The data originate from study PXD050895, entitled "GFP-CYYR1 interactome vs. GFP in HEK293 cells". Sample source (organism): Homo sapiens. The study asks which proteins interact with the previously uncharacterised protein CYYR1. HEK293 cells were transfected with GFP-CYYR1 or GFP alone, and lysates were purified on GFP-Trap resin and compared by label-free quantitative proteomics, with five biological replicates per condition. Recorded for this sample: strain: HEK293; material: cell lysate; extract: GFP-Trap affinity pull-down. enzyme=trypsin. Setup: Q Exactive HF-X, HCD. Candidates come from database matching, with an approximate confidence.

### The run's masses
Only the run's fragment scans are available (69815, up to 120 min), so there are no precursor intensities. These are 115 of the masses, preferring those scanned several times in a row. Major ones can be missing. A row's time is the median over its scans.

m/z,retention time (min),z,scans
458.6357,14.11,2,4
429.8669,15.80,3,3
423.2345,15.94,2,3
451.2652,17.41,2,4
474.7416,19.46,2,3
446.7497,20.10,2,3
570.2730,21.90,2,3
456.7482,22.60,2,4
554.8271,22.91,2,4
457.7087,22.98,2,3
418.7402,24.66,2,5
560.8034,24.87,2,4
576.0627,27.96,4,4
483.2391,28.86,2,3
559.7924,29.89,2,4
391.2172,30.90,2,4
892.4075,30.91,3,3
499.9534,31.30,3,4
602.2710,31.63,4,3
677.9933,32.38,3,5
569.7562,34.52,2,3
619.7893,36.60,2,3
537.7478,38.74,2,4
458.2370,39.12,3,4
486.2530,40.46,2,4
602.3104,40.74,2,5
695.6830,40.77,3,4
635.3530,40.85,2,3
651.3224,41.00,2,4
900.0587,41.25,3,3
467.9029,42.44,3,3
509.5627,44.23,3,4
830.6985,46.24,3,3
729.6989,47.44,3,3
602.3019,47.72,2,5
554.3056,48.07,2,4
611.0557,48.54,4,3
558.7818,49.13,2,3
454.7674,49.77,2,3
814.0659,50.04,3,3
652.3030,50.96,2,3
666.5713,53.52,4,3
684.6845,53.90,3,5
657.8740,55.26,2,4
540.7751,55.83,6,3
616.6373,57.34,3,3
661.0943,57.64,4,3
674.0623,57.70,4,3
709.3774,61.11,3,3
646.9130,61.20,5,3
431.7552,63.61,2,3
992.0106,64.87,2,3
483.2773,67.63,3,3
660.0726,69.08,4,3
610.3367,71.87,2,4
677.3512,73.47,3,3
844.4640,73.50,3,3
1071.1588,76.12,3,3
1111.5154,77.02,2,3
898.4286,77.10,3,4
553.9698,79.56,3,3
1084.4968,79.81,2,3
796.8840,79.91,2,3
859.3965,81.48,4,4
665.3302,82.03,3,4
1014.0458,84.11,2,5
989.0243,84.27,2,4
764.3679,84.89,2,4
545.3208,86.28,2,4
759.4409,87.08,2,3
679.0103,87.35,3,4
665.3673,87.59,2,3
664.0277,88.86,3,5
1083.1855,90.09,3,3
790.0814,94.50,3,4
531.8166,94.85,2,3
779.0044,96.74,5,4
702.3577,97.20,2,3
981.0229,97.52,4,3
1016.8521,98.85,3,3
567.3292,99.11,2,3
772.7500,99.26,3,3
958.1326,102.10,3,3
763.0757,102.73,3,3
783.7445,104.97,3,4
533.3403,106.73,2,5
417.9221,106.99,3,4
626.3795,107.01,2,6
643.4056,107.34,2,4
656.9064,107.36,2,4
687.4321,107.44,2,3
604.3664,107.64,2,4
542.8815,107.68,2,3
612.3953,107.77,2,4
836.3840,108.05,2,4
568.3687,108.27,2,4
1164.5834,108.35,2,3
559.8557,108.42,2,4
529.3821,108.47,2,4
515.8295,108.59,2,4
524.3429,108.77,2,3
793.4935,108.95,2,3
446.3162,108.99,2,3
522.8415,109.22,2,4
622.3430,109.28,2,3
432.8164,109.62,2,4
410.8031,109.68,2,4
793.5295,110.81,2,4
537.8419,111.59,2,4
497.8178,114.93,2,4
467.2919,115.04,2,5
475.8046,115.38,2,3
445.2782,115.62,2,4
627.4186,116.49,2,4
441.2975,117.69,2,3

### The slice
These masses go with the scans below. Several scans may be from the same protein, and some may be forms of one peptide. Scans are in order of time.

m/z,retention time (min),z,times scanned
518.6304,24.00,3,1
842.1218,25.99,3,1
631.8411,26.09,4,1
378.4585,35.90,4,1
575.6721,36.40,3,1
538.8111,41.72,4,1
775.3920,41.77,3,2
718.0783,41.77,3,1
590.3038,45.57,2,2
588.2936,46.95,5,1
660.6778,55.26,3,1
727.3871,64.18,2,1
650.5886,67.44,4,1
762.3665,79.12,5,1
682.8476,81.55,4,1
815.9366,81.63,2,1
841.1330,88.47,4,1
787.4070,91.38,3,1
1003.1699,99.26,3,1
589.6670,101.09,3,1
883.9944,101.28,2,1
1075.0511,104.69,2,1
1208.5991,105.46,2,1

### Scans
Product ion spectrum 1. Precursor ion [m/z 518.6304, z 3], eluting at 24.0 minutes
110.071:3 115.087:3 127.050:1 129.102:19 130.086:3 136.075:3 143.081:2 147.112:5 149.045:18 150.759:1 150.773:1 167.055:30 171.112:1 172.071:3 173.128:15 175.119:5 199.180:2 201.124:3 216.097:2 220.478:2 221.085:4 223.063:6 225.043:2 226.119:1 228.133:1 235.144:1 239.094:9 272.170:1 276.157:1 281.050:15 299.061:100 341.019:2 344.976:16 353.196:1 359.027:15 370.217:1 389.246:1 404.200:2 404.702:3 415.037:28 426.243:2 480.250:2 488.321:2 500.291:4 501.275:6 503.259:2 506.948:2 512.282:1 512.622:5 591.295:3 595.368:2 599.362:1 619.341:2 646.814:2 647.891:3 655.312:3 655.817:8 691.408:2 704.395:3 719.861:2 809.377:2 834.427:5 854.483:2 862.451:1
Peptide call: AAARPKPSASEVLTR
Est. probability: 0.90
Fragment annotation: 115.087 (a2) | 143.081 (b2) | 175.119 (y1) | 353.196 (b4-NH3) | 370.217 (b4) | 389.246 (y3) | 488.321 (y4) | 512.622 (precursor-H2O(3+)) | 595.368 (b6) | 599.362 (y5-H2O) | 704.395 (y6) | 862.451 (y8)

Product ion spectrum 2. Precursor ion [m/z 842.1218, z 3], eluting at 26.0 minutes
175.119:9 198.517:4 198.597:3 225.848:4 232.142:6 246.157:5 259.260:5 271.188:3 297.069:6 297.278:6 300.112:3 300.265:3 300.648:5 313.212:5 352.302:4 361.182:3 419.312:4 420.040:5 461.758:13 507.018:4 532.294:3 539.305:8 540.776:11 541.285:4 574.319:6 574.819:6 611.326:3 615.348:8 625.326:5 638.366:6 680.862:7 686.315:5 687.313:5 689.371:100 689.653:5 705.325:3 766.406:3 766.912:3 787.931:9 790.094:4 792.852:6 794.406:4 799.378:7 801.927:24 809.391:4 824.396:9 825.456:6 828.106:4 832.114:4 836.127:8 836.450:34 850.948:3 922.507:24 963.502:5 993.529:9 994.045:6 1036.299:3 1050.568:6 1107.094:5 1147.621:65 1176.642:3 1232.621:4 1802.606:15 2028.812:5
Peptide call: RRPEPAGGGNVSAKPGAPPQPAVSAR
Est. probability: 0.90
Fragment annotation: 175.119 (y1) | 246.157 (y2) | 313.212 (b2) | 461.758 (y9(2+)) | 539.305 (b4) | 574.319 (y12(2+)) | 574.819 (y12(2+) M+1) | 625.326 (b13(2+)) | 638.366 (y13(2+)) | 680.862 (b14-NH3(2+)) | 689.371 (b14(2+)) | 766.406 (b16(2+)) | 766.912 (b16(2+) M+1) | 801.927 (b17(2+)) | 825.456 (y8) | 836.127 (precursor-H2O(3+)) | 836.450 (precursor-NH3(3+)) | 922.507 (y9) | 1050.568 (y11) | 1147.621 (y12) | 1232.621 (b13-NH3)

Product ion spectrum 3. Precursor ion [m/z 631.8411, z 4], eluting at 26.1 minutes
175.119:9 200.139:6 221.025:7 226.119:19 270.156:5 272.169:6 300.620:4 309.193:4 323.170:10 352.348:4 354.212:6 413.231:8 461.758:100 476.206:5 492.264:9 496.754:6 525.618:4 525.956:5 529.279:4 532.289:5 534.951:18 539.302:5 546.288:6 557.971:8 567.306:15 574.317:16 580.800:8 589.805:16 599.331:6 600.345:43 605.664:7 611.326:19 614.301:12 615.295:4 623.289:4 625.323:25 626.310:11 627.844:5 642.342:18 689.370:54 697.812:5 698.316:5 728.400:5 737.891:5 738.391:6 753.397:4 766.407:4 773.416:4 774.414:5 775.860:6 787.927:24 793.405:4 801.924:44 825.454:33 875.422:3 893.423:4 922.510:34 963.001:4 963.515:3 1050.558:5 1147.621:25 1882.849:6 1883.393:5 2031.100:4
Same neutral mass as scan 2, at another charge and at about the same time. Shared peaks include scan 2's b17(2+), y1, y8, y9, y9(2+), y11, y12 and y12(2+).
Peptide call: RRPEPAGGGNVSAKPGAPPQPAVSAR
Est. probability: 0.99
Fragment annotation: 175.119 (y1) | 200.139 (internal AK) | 226.119 (internal PQ) | 270.156 (b4(2+)) | 323.170 (internal PPQ) | 354.212 (internal AKPG) | 413.231 (y8(2+)) | 461.758 (y9(2+)) | 492.264 (b15(3+)) | 496.754 (b10(2+)) | 534.951 (b17(3+)) | 539.302 (b4) | 546.288 (b11(2+)) | 567.306 (b18(3+)) | 574.317 (y12(2+)) | 580.800 (b12-H2O(2+)) | 589.805 (b12(2+)) | 600.345 (y6) | 625.323 (b13(2+)) | 642.342 (b20(3+)) | 689.370 (b14(2+)) | 728.400 (y7) | 737.891 (b15(2+)) | 738.391 (b15(2+) M+1) | 766.407 (b16(2+)) | 793.405 (b17-NH3(2+)) | 801.924 (b17(2+)) | 825.454 (y8) | 922.510 (y9) | 963.001 (b20(2+)) | 1050.558 (y11) | 1147.621 (y12)

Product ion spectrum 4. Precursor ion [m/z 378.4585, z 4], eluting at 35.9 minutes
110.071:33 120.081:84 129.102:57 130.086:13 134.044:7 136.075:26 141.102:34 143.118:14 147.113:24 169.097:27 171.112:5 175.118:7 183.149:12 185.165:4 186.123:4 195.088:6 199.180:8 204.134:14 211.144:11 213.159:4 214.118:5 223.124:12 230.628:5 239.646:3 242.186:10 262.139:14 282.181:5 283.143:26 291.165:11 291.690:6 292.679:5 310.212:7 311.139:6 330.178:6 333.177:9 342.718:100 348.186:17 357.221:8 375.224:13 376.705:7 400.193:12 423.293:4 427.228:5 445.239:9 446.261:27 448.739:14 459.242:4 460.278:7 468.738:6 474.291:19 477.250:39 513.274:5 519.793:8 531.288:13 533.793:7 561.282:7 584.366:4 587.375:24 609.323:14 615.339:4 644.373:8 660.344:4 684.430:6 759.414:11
Peptide call: NRELFVHGLPGSGK
Est. probability: 0.99
Fragment annotation: 110.071 (imm(H)) | 120.081 (imm(F)) | 129.102 (y1-H2O) | 130.086 (y1-NH3) | 147.113 (y1) | 186.123 (y2-H2O) | 204.134 (y2) | 214.118 (y5-H2O(2+)) | 223.124 (y5(2+)) | 291.165 (y3) | 330.178 (y4-H2O) | 348.186 (y4) | 376.705 (y8(2+)) | 400.193 (b3) | 427.228 (y5-H2O) | 445.239 (y5) | 448.739 (b7(2+)) | 468.738 (b8-NH3(2+)) | 477.250 (b8(2+)) | 513.274 (b4) | 533.793 (b9(2+)) | 615.339 (y7) | 660.344 (b5) | 759.414 (b6)
Likely also present: APLVLKD, charge 2, m/z 378.24; its peaks: 134.044 (y1) | 169.097 (b2) | 262.139 (y2) | 282.181 (b3) | 375.224 (y3) | 474.291 (y4) | 587.375 (y5) | 684.430 (y6)

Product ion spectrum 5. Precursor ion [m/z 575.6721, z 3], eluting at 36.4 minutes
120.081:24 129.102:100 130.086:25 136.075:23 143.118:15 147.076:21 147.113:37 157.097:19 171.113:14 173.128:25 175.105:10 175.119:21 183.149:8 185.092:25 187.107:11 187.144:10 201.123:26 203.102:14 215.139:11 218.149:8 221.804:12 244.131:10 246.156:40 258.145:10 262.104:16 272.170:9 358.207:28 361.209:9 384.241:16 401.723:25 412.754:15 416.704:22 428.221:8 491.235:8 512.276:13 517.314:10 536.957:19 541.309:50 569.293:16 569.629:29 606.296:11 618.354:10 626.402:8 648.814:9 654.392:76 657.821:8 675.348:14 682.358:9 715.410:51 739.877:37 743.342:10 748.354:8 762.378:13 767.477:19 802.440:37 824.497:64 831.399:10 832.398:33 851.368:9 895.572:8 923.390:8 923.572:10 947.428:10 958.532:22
Peptide call: REAALILGVSPTANKGK
Est. probability: 0.99
Fragment annotation: 129.102 (y1-H2O) | 130.086 (y1-NH3) | 147.113 (y1) | 187.107 (y2-NH3) | 244.131 (internal GVS) | 358.207 (y7(2+)) | 384.241 (b7(2+)) | 401.723 (y8(2+)) | 412.754 (b8(2+)) | 428.221 (b4) | 517.314 (y5) | 541.309 (b5) | 618.354 (y6) | 626.402 (a6) | 654.392 (b6) | 715.410 (y7) | 767.477 (b7) | 802.440 (y8) | 824.497 (b8) | 895.572 (a9) | 923.572 (b9) | 958.532 (y10)

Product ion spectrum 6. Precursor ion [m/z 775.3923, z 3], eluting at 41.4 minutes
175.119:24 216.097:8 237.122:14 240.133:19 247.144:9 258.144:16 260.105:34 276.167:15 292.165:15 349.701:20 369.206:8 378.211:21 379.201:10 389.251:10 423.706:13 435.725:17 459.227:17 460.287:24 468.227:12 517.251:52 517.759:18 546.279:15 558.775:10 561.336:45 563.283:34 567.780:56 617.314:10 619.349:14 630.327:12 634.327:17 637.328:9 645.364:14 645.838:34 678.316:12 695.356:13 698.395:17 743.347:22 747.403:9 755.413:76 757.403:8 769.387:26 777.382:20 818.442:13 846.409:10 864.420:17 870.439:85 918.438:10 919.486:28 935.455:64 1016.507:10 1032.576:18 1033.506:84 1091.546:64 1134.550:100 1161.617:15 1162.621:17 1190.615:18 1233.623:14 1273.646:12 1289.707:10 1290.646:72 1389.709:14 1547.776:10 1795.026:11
Peptide call: SRTESITATSPASMVGGKPGSFR
Est. probability: 0.60
Fragment annotation: 175.119 (y1) | 379.201 (b7-H2O(2+)) | 517.759 (b10(2+)) | 563.283 (y5) | 637.328 (y13-NH3(2+)) | 645.838 (y13(2+)) | 769.387 (precursor-H2O(3+)) | 1016.507 (b10-H2O) | 1273.646 (y13-NH3) | 1290.646 (y13)

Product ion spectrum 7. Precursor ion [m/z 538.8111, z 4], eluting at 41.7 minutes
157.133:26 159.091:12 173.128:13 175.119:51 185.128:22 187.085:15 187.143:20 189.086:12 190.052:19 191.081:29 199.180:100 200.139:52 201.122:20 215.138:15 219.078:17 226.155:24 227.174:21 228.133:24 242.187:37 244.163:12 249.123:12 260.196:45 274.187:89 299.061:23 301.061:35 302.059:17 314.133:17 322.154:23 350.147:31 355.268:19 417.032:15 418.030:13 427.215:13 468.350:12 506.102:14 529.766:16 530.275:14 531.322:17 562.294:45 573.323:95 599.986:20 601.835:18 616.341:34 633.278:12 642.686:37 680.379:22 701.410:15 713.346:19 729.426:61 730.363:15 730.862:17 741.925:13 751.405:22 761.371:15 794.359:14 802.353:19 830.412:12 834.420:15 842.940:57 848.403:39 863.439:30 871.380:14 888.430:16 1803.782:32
Peptide call: ILKLPKEEDSANLKPSELK
Est. probability: 0.90
Fragment annotation: 199.180 (a2) | 227.174 (b2) | 242.187 (y2-H2O) | 260.196 (y2) | 314.133 (internal PSE) | 355.268 (b3) | 427.215 (internal PSEL) | 468.350 (b4) | 562.294 (y15(3+)) | 573.323 (y5) | 599.986 (y16(3+)) | 642.686 (y17(3+)) | 680.379 (y18(3+)) | 701.410 (y6) | 730.363 (y13(2+)) | 730.862 (y13(2+) M+1) | 834.420 (y15-NH3(2+)) | 842.940 (y15(2+))

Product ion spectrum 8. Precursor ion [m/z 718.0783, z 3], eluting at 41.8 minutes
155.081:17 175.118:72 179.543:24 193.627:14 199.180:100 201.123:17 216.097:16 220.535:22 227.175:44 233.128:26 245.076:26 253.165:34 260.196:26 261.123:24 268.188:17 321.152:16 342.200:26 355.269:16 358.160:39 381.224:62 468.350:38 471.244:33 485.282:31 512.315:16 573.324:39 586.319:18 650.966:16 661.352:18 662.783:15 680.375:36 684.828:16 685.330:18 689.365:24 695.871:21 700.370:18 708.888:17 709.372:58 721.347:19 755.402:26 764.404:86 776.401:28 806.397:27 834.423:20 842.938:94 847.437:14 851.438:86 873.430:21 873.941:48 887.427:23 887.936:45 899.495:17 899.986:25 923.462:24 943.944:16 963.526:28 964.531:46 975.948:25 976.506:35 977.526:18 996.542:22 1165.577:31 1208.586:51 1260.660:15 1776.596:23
Same neutral mass as scan 7, in a different charge state and at about the same time. The peaks in common include scan 7's b2, b3, b4, y2, y5 and y15(2+).
Peptide call: ILKLPKEEDSANLKPSELK
Est. probability: 0.90
Fragment annotation: 199.180 (a2) | 227.175 (b2) | 260.196 (y2) | 355.269 (b3) | 468.350 (b4) | 573.324 (y5) | 661.352 (b12-NH3(2+)) | 834.423 (y15-NH3(2+)) | 842.938 (y15(2+)) | 963.526 (y17(2+))

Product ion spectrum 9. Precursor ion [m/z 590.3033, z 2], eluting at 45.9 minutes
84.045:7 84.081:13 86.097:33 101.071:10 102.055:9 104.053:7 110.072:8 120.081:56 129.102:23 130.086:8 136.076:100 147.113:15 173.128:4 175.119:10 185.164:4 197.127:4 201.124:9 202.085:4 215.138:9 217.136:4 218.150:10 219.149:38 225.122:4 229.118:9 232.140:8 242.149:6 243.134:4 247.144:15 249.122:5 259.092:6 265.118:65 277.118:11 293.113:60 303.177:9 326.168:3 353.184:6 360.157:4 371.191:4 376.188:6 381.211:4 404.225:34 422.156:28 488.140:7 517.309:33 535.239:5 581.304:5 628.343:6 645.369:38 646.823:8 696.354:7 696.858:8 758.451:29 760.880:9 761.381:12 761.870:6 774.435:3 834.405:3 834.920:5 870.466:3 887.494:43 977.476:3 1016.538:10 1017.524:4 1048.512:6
Peptide call: YEELQITAGR
Est. probability: 0.99
Fragment annotation: 84.045 (imm(E-H2O)) | 86.097 (imm(L/I)) | 101.071 (imm(Q)) | 102.055 (imm(E)) | 136.076 (imm(Y)) | 175.119 (y1) | 197.127 (internal IT-H2O) | 215.138 (internal IT) | 225.122 (internal EL-H2O) | 232.140 (y2) | 242.149 (internal LQ) | 243.134 (internal EL) | 259.092 (internal EE) | 265.118 (a2) | 293.113 (b2) | 303.177 (y3) | 353.184 (internal ELQ-H2O) | 371.191 (internal ELQ) | 404.225 (y4) | 422.156 (b3) | 517.309 (y5) | 535.239 (b4) | 581.304 (precursor-H2O(2+)) | 628.343 (y6-NH3) | 645.369 (y6) | 758.451 (y7) | 870.466 (y8-NH3) | 887.494 (y8) | 1016.538 (y9)

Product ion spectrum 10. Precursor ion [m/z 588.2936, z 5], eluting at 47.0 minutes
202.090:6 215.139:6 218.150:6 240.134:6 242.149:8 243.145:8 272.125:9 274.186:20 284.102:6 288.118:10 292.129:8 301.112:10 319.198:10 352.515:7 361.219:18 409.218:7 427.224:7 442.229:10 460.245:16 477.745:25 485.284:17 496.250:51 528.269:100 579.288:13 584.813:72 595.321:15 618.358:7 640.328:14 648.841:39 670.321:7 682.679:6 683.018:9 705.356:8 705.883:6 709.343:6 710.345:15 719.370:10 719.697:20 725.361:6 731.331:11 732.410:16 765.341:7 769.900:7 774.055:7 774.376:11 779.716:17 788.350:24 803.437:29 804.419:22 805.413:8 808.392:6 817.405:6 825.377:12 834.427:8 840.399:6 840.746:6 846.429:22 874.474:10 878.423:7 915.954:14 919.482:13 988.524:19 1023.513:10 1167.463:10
Peptide call: AEAESLYQSKYEELQITAGRHGDSVR
Est. probability: 0.99
Fragment annotation: 215.139 (internal IT) | 242.149 (internal LQ) | 272.125 (b3) | 274.186 (y2) | 288.118 (internal AES) | 292.129 (internal YQ) | 352.515 (y10(3+)) | 361.219 (y3) | 442.229 (y8(2+)) | 477.745 (y9(2+)) | 528.269 (y10(2+)) | 584.813 (y11(2+)) | 640.328 (y12-NH3(2+)) | 648.841 (y12(2+)) | 670.321 (y6) | 682.679 (y18(3+)) | 683.018 (y18(3+) M+1) | 725.361 (y19(3+)) | 769.900 (y14(2+)) | 779.716 (y20(3+)) | 817.405 (y21(3+)) | 834.427 (y15(2+)) | 846.429 (y22(3+)) | 915.954 (y16(2+)) | 1023.513 (y18(2+))

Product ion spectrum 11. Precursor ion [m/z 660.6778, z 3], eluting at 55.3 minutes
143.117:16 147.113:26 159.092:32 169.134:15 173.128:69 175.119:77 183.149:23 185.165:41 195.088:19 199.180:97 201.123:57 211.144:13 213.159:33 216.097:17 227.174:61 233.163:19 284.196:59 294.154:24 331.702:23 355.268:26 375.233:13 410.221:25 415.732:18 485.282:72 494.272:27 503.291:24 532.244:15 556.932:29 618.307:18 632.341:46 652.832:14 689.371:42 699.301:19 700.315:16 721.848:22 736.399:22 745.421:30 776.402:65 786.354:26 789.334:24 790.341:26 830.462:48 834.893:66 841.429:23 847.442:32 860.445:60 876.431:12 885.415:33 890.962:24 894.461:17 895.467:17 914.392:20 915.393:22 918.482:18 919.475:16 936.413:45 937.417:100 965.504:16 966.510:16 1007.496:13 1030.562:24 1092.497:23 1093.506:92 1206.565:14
Peptide call: KVEHPVEMGLDLEQSLR
Est. probability: 0.99
Fragment annotation: 175.119 (y1) | 211.144 (b2-NH3) | 375.233 (y3) | 410.221 (b7(2+)) | 485.282 (y4-H2O) | 494.272 (b4) | 503.291 (y4) | 618.307 (b11(2+)) | 632.341 (y5) | 745.421 (y6) | 860.445 (y7) | 894.461 (b16-H2O(2+)) | 1007.496 (b9) | 1030.562 (y9)

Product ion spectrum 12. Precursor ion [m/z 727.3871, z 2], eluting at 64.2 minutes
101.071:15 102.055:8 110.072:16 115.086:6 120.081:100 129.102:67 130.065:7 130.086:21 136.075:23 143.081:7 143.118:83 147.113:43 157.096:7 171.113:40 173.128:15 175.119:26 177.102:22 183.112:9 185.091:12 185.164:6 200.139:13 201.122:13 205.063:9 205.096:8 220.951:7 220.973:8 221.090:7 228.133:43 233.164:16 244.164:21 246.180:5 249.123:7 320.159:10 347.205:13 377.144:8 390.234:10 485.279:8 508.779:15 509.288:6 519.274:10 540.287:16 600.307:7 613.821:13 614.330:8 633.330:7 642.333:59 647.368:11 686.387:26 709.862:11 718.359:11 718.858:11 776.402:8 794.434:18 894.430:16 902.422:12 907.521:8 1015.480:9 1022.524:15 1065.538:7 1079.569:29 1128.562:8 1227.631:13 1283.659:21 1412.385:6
Peptide call: GIGFGDIFKEGSVK
Est. probability: 0.99
Fragment annotation: 102.055 (imm(E)) | 120.081 (imm(F)) | 129.102 (y1-H2O) | 130.086 (y1-NH3) | 143.118 (a2) | 147.113 (y1) | 171.113 (b2) | 177.102 (internal GF-CO) | 200.139 (a3) | 205.096 (internal GF) | 228.133 (b3) | 246.180 (y2) | 377.144 (internal GFGD) | 390.234 (y4) | 519.274 (y5) | 540.287 (y10(2+)) | 613.821 (y11(2+)) | 633.330 (y12-H2O(2+)) | 642.333 (y12(2+)) | 647.368 (y6) | 794.434 (y7) | 907.521 (y8) | 1079.569 (y10) | 1283.659 (y12)

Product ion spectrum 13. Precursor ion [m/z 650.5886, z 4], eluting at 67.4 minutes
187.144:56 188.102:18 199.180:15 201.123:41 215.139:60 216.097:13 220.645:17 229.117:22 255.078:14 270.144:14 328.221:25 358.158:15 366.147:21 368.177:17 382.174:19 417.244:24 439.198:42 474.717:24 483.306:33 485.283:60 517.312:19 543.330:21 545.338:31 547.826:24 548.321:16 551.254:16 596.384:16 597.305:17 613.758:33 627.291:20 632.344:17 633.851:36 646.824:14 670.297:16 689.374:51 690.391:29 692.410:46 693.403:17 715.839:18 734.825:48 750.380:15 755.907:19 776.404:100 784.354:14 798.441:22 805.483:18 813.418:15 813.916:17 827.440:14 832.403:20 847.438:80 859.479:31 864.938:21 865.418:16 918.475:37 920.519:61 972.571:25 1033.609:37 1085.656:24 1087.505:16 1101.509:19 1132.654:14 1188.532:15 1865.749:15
Peptide call: RVVQLSDACDMLGDHIVLDSVRR selected as M+2
Est. probability: 0.99
Fragment annotation: 483.306 (b4) | 517.312 (y4) | 547.826 (y9(2+)) | 596.384 (b5) | 632.344 (y5) | 633.851 (y11(2+)) | 690.391 (y12(2+)) | 755.907 (y13(2+)) | 798.441 (b7) | 813.418 (y14(2+)) | 813.916 (y14(2+) M+1) | 864.938 (y15(2+)) | 1087.505 (b10)

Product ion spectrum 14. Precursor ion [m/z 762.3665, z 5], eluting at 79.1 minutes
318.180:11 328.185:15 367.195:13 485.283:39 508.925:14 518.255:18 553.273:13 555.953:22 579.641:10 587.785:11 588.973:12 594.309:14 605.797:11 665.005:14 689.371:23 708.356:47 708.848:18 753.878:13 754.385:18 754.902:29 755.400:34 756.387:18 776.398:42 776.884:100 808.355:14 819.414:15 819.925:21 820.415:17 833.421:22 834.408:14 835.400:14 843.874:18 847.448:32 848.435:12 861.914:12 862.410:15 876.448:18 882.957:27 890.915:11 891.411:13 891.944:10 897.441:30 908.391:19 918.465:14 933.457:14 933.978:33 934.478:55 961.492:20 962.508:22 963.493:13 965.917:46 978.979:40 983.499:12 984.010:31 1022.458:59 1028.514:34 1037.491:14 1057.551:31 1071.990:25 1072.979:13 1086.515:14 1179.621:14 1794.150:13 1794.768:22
Peptide call: TFLRENFEHIQHIVIDEAQNFRTEDGDWYGK
Est. probability: 0.90
Fragment annotation: 328.185 (internal VID) | 367.195 (y3) | 518.255 (b12(3+)) | 553.273 (y4) | 555.953 (b13(3+)) | 587.785 (b9(2+)) | 588.973 (b14(3+)) | 665.005 (b16(3+)) | 708.356 (b11(2+)) | 776.884 (b12(2+)) | 808.355 (y13(2+)) | 833.421 (b13(2+)) | 843.874 (y14(2+)) | 882.957 (b14(2+)) | 908.391 (y15(2+)) | 965.917 (y16(2+)) | 1022.458 (y17(2+)) | 1028.514 (b25(3+)) | 1037.491 (b8) | 1071.990 (y18(2+))

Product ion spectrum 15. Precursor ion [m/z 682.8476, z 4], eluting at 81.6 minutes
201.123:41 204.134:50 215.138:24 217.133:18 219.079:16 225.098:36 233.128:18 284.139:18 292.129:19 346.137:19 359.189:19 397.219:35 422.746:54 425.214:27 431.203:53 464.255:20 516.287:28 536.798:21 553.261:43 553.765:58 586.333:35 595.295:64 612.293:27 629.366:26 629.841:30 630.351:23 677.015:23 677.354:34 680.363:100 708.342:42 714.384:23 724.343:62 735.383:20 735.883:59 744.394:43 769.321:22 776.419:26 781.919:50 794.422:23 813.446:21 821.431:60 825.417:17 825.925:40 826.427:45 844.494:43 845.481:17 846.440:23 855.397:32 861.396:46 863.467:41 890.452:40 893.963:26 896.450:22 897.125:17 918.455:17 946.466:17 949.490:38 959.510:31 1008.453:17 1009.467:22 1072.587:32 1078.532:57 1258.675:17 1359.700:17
Peptide call: SLSHPWLQEYQTWLDLRELEGK
Est. probability: 0.99
Fragment annotation: 201.123 (b2) | 204.134 (y2) | 225.098 (internal SH) | 284.139 (internal PW) | 292.129 (internal YQ) | 397.219 (a4) | 422.746 (y7(2+)) | 425.214 (b4) | 536.798 (y9(2+)) | 612.293 (b10-H2O(2+)) | 629.841 (y10(2+)) | 680.363 (y11(2+)) | 708.342 (b6) | 714.384 (y6-NH3) | 735.383 (y12-H2O(2+)) | 735.883 (y12-NH3(2+)) | 744.394 (y12(2+)) | 821.431 (b7) | 825.925 (y13(2+)) | 826.427 (y13(2+) M+1) | 844.494 (y7) | 890.452 (y14(2+)) | 949.490 (b8) | 959.510 (y8) | 1072.587 (y9) | 1078.532 (b9) | 1258.675 (y10) | 1359.700 (y11)

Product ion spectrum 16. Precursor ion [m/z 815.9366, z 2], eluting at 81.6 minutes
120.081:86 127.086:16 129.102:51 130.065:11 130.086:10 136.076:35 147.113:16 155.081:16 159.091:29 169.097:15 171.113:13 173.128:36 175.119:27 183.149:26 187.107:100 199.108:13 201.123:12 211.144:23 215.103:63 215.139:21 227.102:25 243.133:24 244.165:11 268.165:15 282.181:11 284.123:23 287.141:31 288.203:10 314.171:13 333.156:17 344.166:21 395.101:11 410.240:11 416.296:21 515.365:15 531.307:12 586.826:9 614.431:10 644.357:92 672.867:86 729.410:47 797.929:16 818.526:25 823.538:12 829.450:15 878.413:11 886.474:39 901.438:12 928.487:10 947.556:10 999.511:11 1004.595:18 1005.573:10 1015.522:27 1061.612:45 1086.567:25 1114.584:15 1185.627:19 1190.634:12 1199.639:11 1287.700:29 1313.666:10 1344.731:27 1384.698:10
Peptide call: (+42.01)-MLGPEGGEGFVVKLR
Est. probability: 0.99
Fragment annotation: 120.081 (imm(F)) | 127.086 (internal GP-CO) | 155.081 (internal GP) | 171.113 (internal LG) | 175.119 (y1) | 199.108 (internal PE-CO) | 227.102 (internal PE) | 268.165 (internal LGP) | 284.123 (internal GPE) | 287.141 (b2) | 288.203 (y2) | 344.166 (b3) | 416.296 (y3) | 515.365 (y4) | 531.307 (y10(2+)) | 586.826 (y11-H2O(2+)) | 614.431 (y5) | 644.357 (y12(2+)) | 672.867 (y13(2+)) | 729.410 (y14(2+)) | 818.526 (y7) | 947.556 (y8) | 1004.595 (y9) | 1061.612 (y10) | 1190.634 (y11) | 1287.700 (y12) | 1344.731 (y13)

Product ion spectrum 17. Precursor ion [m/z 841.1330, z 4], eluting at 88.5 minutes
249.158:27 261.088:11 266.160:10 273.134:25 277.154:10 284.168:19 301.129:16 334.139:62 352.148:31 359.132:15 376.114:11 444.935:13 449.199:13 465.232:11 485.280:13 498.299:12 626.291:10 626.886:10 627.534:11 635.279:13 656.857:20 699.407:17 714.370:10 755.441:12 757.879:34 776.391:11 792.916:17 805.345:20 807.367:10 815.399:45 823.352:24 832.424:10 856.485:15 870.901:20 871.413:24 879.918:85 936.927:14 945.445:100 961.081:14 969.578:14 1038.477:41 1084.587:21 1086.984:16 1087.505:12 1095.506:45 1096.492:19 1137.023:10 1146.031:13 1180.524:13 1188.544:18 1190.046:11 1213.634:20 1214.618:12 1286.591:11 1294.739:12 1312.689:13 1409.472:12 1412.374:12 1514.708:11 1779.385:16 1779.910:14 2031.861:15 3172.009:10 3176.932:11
Peptide call: STYLGDWYSVNWMEDSDVEDLTKETLHK
Est. probability: 0.99
Fragment annotation: 249.158 (internal YL-CO) | 261.088 (internal ME) | 266.160 (y2-H2O) | 273.134 (internal NW-CO) | 277.154 (internal YL) | 284.168 (y2) | 301.129 (internal NW) | 334.139 (b3-H2O) | 352.148 (b3) | 359.132 (internal GDW) | 376.114 (internal MED) | 449.199 (internal YLGD) | 465.232 (b4) | 485.280 (y8(2+)) | 498.299 (y4) | 656.857 (y11(2+)) | 714.370 (y12(2+)) | 755.441 (y6) | 757.879 (y13(2+)) | 805.345 (b7-H2O) | 815.399 (y14(2+)) | 823.352 (b7) | 856.485 (y7) | 870.901 (y15-H2O(2+)) | 871.413 (y15-NH3(2+)) | 879.918 (y15(2+)) | 936.927 (y16-NH3(2+)) | 945.445 (y16(2+)) | 969.578 (y8) | 1038.477 (y17(2+)) | 1084.587 (y9) | 1086.984 (y18-NH3(2+)) | 1095.506 (y18(2+)) | 1188.544 (y20(2+)) | 1213.634 (y10) | 1312.689 (y11)

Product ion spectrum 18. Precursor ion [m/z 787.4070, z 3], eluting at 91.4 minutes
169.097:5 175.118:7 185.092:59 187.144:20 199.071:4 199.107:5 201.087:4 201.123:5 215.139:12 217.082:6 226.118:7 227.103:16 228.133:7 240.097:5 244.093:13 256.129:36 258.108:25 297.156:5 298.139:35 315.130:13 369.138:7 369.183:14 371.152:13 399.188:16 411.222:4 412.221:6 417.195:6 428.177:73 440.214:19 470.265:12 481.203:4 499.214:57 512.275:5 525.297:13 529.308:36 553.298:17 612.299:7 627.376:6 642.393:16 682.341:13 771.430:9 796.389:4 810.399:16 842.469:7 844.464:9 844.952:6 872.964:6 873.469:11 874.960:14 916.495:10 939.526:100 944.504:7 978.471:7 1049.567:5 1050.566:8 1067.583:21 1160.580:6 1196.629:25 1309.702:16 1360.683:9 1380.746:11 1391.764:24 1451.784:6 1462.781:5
Peptide call: (+42.01)-AAADGALPEAAALEQPAELPASVR
Est. probability: 0.99
Fragment annotation: 169.097 (internal PA) | 175.118 (y1) | 185.092 (b2) | 199.107 (internal PE-CO) | 201.087 (internal EA) | 226.118 (internal QP) | 227.103 (internal PE) | 228.133 (a3) | 240.097 (internal EQ-H2O) | 244.093 (internal ADG) | 256.129 (b3) | 258.108 (internal EQ) | 297.156 (internal QPA) | 298.139 (internal PEA) | 315.130 (internal AADG) | 371.152 (b4) | 411.222 (internal ALPE) | 428.177 (b5) | 440.214 (internal PEAAA) | 470.265 (y9(2+)) | 481.203 (b6-H2O) | 499.214 (b6) | 529.308 (y5) | 553.298 (internal PEAAAL) | 612.299 (b7) | 642.393 (y6) | 771.430 (y7) | 842.469 (y8) | 874.960 (y17(2+)) | 939.526 (y9) | 1049.567 (y10-H2O) | 1050.566 (y10-NH3) | 1067.583 (y10) | 1196.629 (y11) | 1309.702 (y12) | 1380.746 (y13) | 1451.784 (y14)

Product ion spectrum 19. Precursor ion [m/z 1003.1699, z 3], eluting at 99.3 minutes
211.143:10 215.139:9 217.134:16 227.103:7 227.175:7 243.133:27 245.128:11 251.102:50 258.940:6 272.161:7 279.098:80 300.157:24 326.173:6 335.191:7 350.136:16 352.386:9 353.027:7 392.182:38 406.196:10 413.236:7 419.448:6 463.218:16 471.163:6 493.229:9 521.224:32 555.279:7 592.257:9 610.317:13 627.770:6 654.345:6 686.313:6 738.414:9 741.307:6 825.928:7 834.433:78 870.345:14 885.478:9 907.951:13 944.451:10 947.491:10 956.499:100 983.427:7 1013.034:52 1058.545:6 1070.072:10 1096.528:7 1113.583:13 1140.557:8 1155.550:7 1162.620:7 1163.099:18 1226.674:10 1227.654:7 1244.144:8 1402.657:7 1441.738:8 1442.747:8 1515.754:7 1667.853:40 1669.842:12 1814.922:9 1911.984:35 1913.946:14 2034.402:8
Peptide call: DYLEYGEILPFPESQLVEFKQFSTK
Est. probability: 0.99
Fragment annotation: 211.143 (internal LP) | 215.139 (internal LE-CO) | 217.134 (internal PF-CO) | 227.103 (internal PE) | 227.175 (internal IL) | 243.133 (internal LE) | 245.128 (internal PF) | 251.102 (a2) | 279.098 (b2) | 335.191 (y3) | 350.136 (internal EYG) | 392.182 (b3) | 406.196 (internal YLE) | 413.236 (internal GEIL) | 463.218 (internal LEYG) | 493.229 (a4) | 521.224 (b4) | 555.279 (internal PESQL) | 610.317 (y5) | 654.345 (internal PESQLV) | 686.313 (internal PFPESQ) | 738.414 (y6) | 741.307 (b6) | 825.928 (y14-NH3(2+)) | 834.433 (y14(2+)) | 870.345 (b7) | 885.478 (y7) | 947.491 (y16-H2O(2+)) | 956.499 (y16(2+)) | 983.427 (b8) | 1013.034 (y17(2+)) | 1096.528 (b9) | 1113.583 (y9) | 1162.620 (y20(2+)) | 1226.674 (y10) | 1244.144 (y21(2+)) | 1667.853 (y14) | 1814.922 (y15) | 1911.984 (y16)

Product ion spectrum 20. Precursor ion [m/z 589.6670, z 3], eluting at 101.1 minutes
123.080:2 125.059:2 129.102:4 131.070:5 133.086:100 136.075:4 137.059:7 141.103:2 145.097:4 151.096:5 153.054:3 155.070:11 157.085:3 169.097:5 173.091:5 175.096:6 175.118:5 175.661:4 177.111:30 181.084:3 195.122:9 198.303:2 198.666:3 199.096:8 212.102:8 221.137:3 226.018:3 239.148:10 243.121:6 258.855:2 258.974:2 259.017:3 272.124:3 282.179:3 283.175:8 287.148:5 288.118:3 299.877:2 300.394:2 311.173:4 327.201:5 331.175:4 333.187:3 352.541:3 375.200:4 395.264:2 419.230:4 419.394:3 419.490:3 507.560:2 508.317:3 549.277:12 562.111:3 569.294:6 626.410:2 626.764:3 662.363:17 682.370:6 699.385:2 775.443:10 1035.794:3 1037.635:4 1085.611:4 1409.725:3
Peptide call: TADPAILPNVLICLASR
Est. probability: 0.99
Fragment annotation: 145.097 (a2) | 173.091 (b2) | 175.118 (y1) | 288.118 (b3) | 333.187 (y3) | 549.277 (y5) | 569.294 (b6) | 662.363 (y6) | 682.370 (b7) | 775.443 (y7) | 1085.611 (y10)

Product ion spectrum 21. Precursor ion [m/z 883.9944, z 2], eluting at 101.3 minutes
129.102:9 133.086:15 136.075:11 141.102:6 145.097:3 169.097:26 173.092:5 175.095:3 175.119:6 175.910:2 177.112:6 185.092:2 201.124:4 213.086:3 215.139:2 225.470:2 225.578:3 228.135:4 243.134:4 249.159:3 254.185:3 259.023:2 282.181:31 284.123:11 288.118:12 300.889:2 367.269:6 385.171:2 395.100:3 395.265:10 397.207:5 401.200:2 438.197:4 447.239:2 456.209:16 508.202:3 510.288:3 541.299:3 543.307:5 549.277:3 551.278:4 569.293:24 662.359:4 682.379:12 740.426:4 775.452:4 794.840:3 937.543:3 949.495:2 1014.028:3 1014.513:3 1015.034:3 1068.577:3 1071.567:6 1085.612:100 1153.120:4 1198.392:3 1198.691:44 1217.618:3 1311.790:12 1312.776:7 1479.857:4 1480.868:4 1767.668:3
The same neutral mass as scan 20, in a different charge state and at about the same time. Shared peaks include scan 20's b3, b6, b7, y1, y5, y6, y7 and y10.
Peptide call: TADPAILPNVLICLASR
Est. probability: 0.99
Fragment annotation: 141.102 (internal PA-CO) | 145.097 (a2) | 169.097 (internal PA) | 173.092 (b2) | 175.119 (y1) | 185.092 (internal DP-CO) | 213.086 (internal DP) | 282.181 (internal PAI) | 284.123 (internal ADP) | 288.118 (b3) | 385.171 (b4) | 395.265 (internal PAIL) | 397.207 (internal DPAI) | 438.197 (b5-H2O) | 456.209 (b5) | 541.299 (a6) | 543.307 (y10(2+)) | 549.277 (y5) | 551.278 (b6-H2O) | 569.293 (b6) | 662.359 (y6) | 682.379 (b7) | 740.426 (y14(2+)) | 775.452 (y7) | 1068.577 (y10-NH3) | 1085.612 (y10) | 1198.691 (y11) | 1311.790 (y12) | 1479.857 (y14) | 1480.868 (y14 M+1)

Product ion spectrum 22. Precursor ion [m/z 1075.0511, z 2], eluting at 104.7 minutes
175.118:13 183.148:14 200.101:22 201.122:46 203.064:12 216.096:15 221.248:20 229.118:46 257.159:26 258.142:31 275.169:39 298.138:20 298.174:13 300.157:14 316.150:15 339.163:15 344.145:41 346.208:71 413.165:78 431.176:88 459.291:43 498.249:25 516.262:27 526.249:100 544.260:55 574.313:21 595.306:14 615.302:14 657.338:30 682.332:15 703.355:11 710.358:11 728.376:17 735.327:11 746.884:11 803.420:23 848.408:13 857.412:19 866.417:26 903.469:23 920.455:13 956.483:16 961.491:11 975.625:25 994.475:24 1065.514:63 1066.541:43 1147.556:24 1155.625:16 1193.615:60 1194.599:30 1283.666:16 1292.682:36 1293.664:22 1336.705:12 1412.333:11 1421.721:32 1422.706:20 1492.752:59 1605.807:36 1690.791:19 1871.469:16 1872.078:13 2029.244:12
Peptide call: DLDSIIAEVKAQYEDIAQK
Est. probability: 0.99
Fragment annotation: 200.101 (internal AQ) | 201.122 (a2) | 203.064 (internal DS) | 229.118 (b2) | 257.159 (y2-H2O) | 258.142 (y2-NH3) | 275.169 (y2) | 316.150 (a3) | 344.145 (b3) | 346.208 (y3) | 413.165 (b4-H2O) | 431.176 (b4) | 459.291 (y4) | 516.262 (a5) | 526.249 (b5-H2O) | 544.260 (b5) | 574.313 (y5) | 657.338 (b6) | 703.355 (y6) | 710.358 (b7-H2O) | 728.376 (b7) | 746.884 (y13(2+)) | 803.420 (y14(2+)) | 848.408 (y7-H2O) | 857.412 (b8) | 866.417 (y7) | 903.469 (y16(2+)) | 956.483 (b9) | 994.475 (y8) | 1065.514 (y9) | 1066.541 (precursor-NH3(2+)) | 1155.625 (b11) | 1193.615 (y10) | 1283.666 (b12) | 1292.682 (y11) | 1421.721 (y12) | 1492.752 (y13) | 1605.807 (y14) | 1690.791 (b15)

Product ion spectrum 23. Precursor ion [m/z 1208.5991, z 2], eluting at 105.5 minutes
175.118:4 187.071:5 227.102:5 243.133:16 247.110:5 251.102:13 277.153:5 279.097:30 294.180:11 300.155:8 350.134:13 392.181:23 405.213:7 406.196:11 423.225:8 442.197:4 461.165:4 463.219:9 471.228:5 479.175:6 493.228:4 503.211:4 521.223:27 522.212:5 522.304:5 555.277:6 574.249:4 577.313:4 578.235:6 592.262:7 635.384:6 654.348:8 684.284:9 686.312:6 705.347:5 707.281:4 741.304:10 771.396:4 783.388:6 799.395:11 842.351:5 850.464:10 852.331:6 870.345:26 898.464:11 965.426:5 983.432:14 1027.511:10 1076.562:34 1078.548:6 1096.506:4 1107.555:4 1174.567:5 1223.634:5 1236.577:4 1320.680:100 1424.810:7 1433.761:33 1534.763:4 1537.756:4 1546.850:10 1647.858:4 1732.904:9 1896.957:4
Against scan 19, this peptide measures about 591.30 Da lighter. The peaks in common include that scan's b2, b3, b4, b6, b7, b8 and b9. Shifted by that mass: scan 19's y7 to 294.180 (y2 here), y14 to 1076.562 (y9 here), y15 to 1223.634 (y10 here), y16 to 1320.680 (y11 here).
Peptide call: DYLEYGEILPFPESQLVEFK
Est. probability: 0.99
Fragment annotation: 187.071 (internal GE) | 227.102 (internal PE) | 243.133 (internal LE) | 251.102 (a2) | 277.153 (y2-NH3) | 279.097 (b2) | 294.180 (y2) | 300.155 (internal GEI) | 350.134 (internal EYG) | 392.181 (b3) | 405.213 (y3-H2O) | 406.196 (y3-NH3) | 423.225 (y3) | 463.219 (internal LEYG) | 479.175 (internal EYGE) | 493.228 (a4) | 503.211 (b4-H2O) | 521.223 (b4) | 555.277 (internal PESQL) | 654.348 (internal PESQLV) | 684.284 (b5) | 686.312 (internal PFPESQ) | 741.304 (b6) | 842.351 (a7) | 850.464 (y7) | 852.331 (b7-H2O) | 870.345 (b7) | 965.426 (b8-H2O) | 983.432 (b8) | 1076.562 (y9) | 1096.506 (b9) | 1223.634 (y10) | 1320.680 (y11) | 1433.761 (y12) | 1546.850 (y13) | 1732.904 (y15)

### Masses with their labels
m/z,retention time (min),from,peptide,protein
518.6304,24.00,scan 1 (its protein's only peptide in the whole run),AAARPKPSASEVLTR,C15orf61 (rests on one peptide)
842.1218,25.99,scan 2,RRPEPAGGGNVSAKPGAPPQPAVSAR,C1orf122
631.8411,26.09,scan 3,RRPEPAGGGNVSAKPGAPPQPAVSAR,C1orf122
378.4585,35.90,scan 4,NRELFVHGLPGSGK,SLFN11 (or a close relative)
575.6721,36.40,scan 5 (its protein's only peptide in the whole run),REAALILGVSPTANKGK,DNAJC19 (rests on one peptide)
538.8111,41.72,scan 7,ILKLPKEEDSANLKPSELK,CD2AP
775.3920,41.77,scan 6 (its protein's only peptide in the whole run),SRTESITATSPASMVGGKPGSFR (uncertain),"IRS1, if the peptide is right (rests on one peptide)"
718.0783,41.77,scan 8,ILKLPKEEDSANLKPSELK,CD2AP
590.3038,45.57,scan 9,YEELQITAGR,"KRT1 (or a close relative), a contaminant"
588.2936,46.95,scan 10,AEAESLYQSKYEELQITAGRHGDSVR,"KRT1 (or a close relative), a contaminant"
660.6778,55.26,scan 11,KVEHPVEMGLDLEQSLR,SLFN11
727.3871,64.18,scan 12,GIGFGDIFKEGSVK,CD2AP
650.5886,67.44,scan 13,RVVQLSDACDMLGDHIVLDSVRR selected as M+2,SLFN11
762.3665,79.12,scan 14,TFLRENFEHIQHIVIDEAQNFRTEDGDWYGK,SLFN11
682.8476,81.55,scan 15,SLSHPWLQEYQTWLDLRELEGK,PRKD2
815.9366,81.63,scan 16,(+42.01)-MLGPEGGEGFVVKLR,HNRNPF
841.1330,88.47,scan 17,STYLGDWYSVNWMEDSDVEDLTKETLHK,LGMN
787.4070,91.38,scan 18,(+42.01)-AAADGALPEAAALEQPAELPASVR,XPA
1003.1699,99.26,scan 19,DYLEYGEILPFPESQLVEFKQFSTK,SLFN11
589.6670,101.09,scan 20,TADPAILPNVLICLASR,SLFN11
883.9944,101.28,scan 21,TADPAILPNVLICLASR,SLFN11
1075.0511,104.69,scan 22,DLDSIIAEVKAQYEDIAQK,"KRT1 (or a close relative), a contaminant"
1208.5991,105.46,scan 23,DYLEYGEILPFPESQLVEFK,SLFN11

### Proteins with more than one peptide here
- Scans 4, 11, 13, 14, 19, 20, 21 and 23: 7 peptides of Schlafen family member 11 (SLFN11, Q7Z7L1). These scans cover residues 66-82, 197-221, 592-605, 653-683, 834-856 and 872-888 of its 901 residues. 1 of the peptides could also come from a close relative.
- Scans 7, 8 and 12: 2 peptides of CD2-associated protein (CD2AP, Q9Y5K6). These scans cover residues 213-226 and 518-536 of its 639 residues.
- Scans 9, 10 and 22: 3 peptides of Keratin, type II cytoskeletal 1 (KRT1, P04264), a common contaminant. These scans cover residues 346-364 and 367-392 of its 644 residues. 1 of the peptides could also come from a close relative.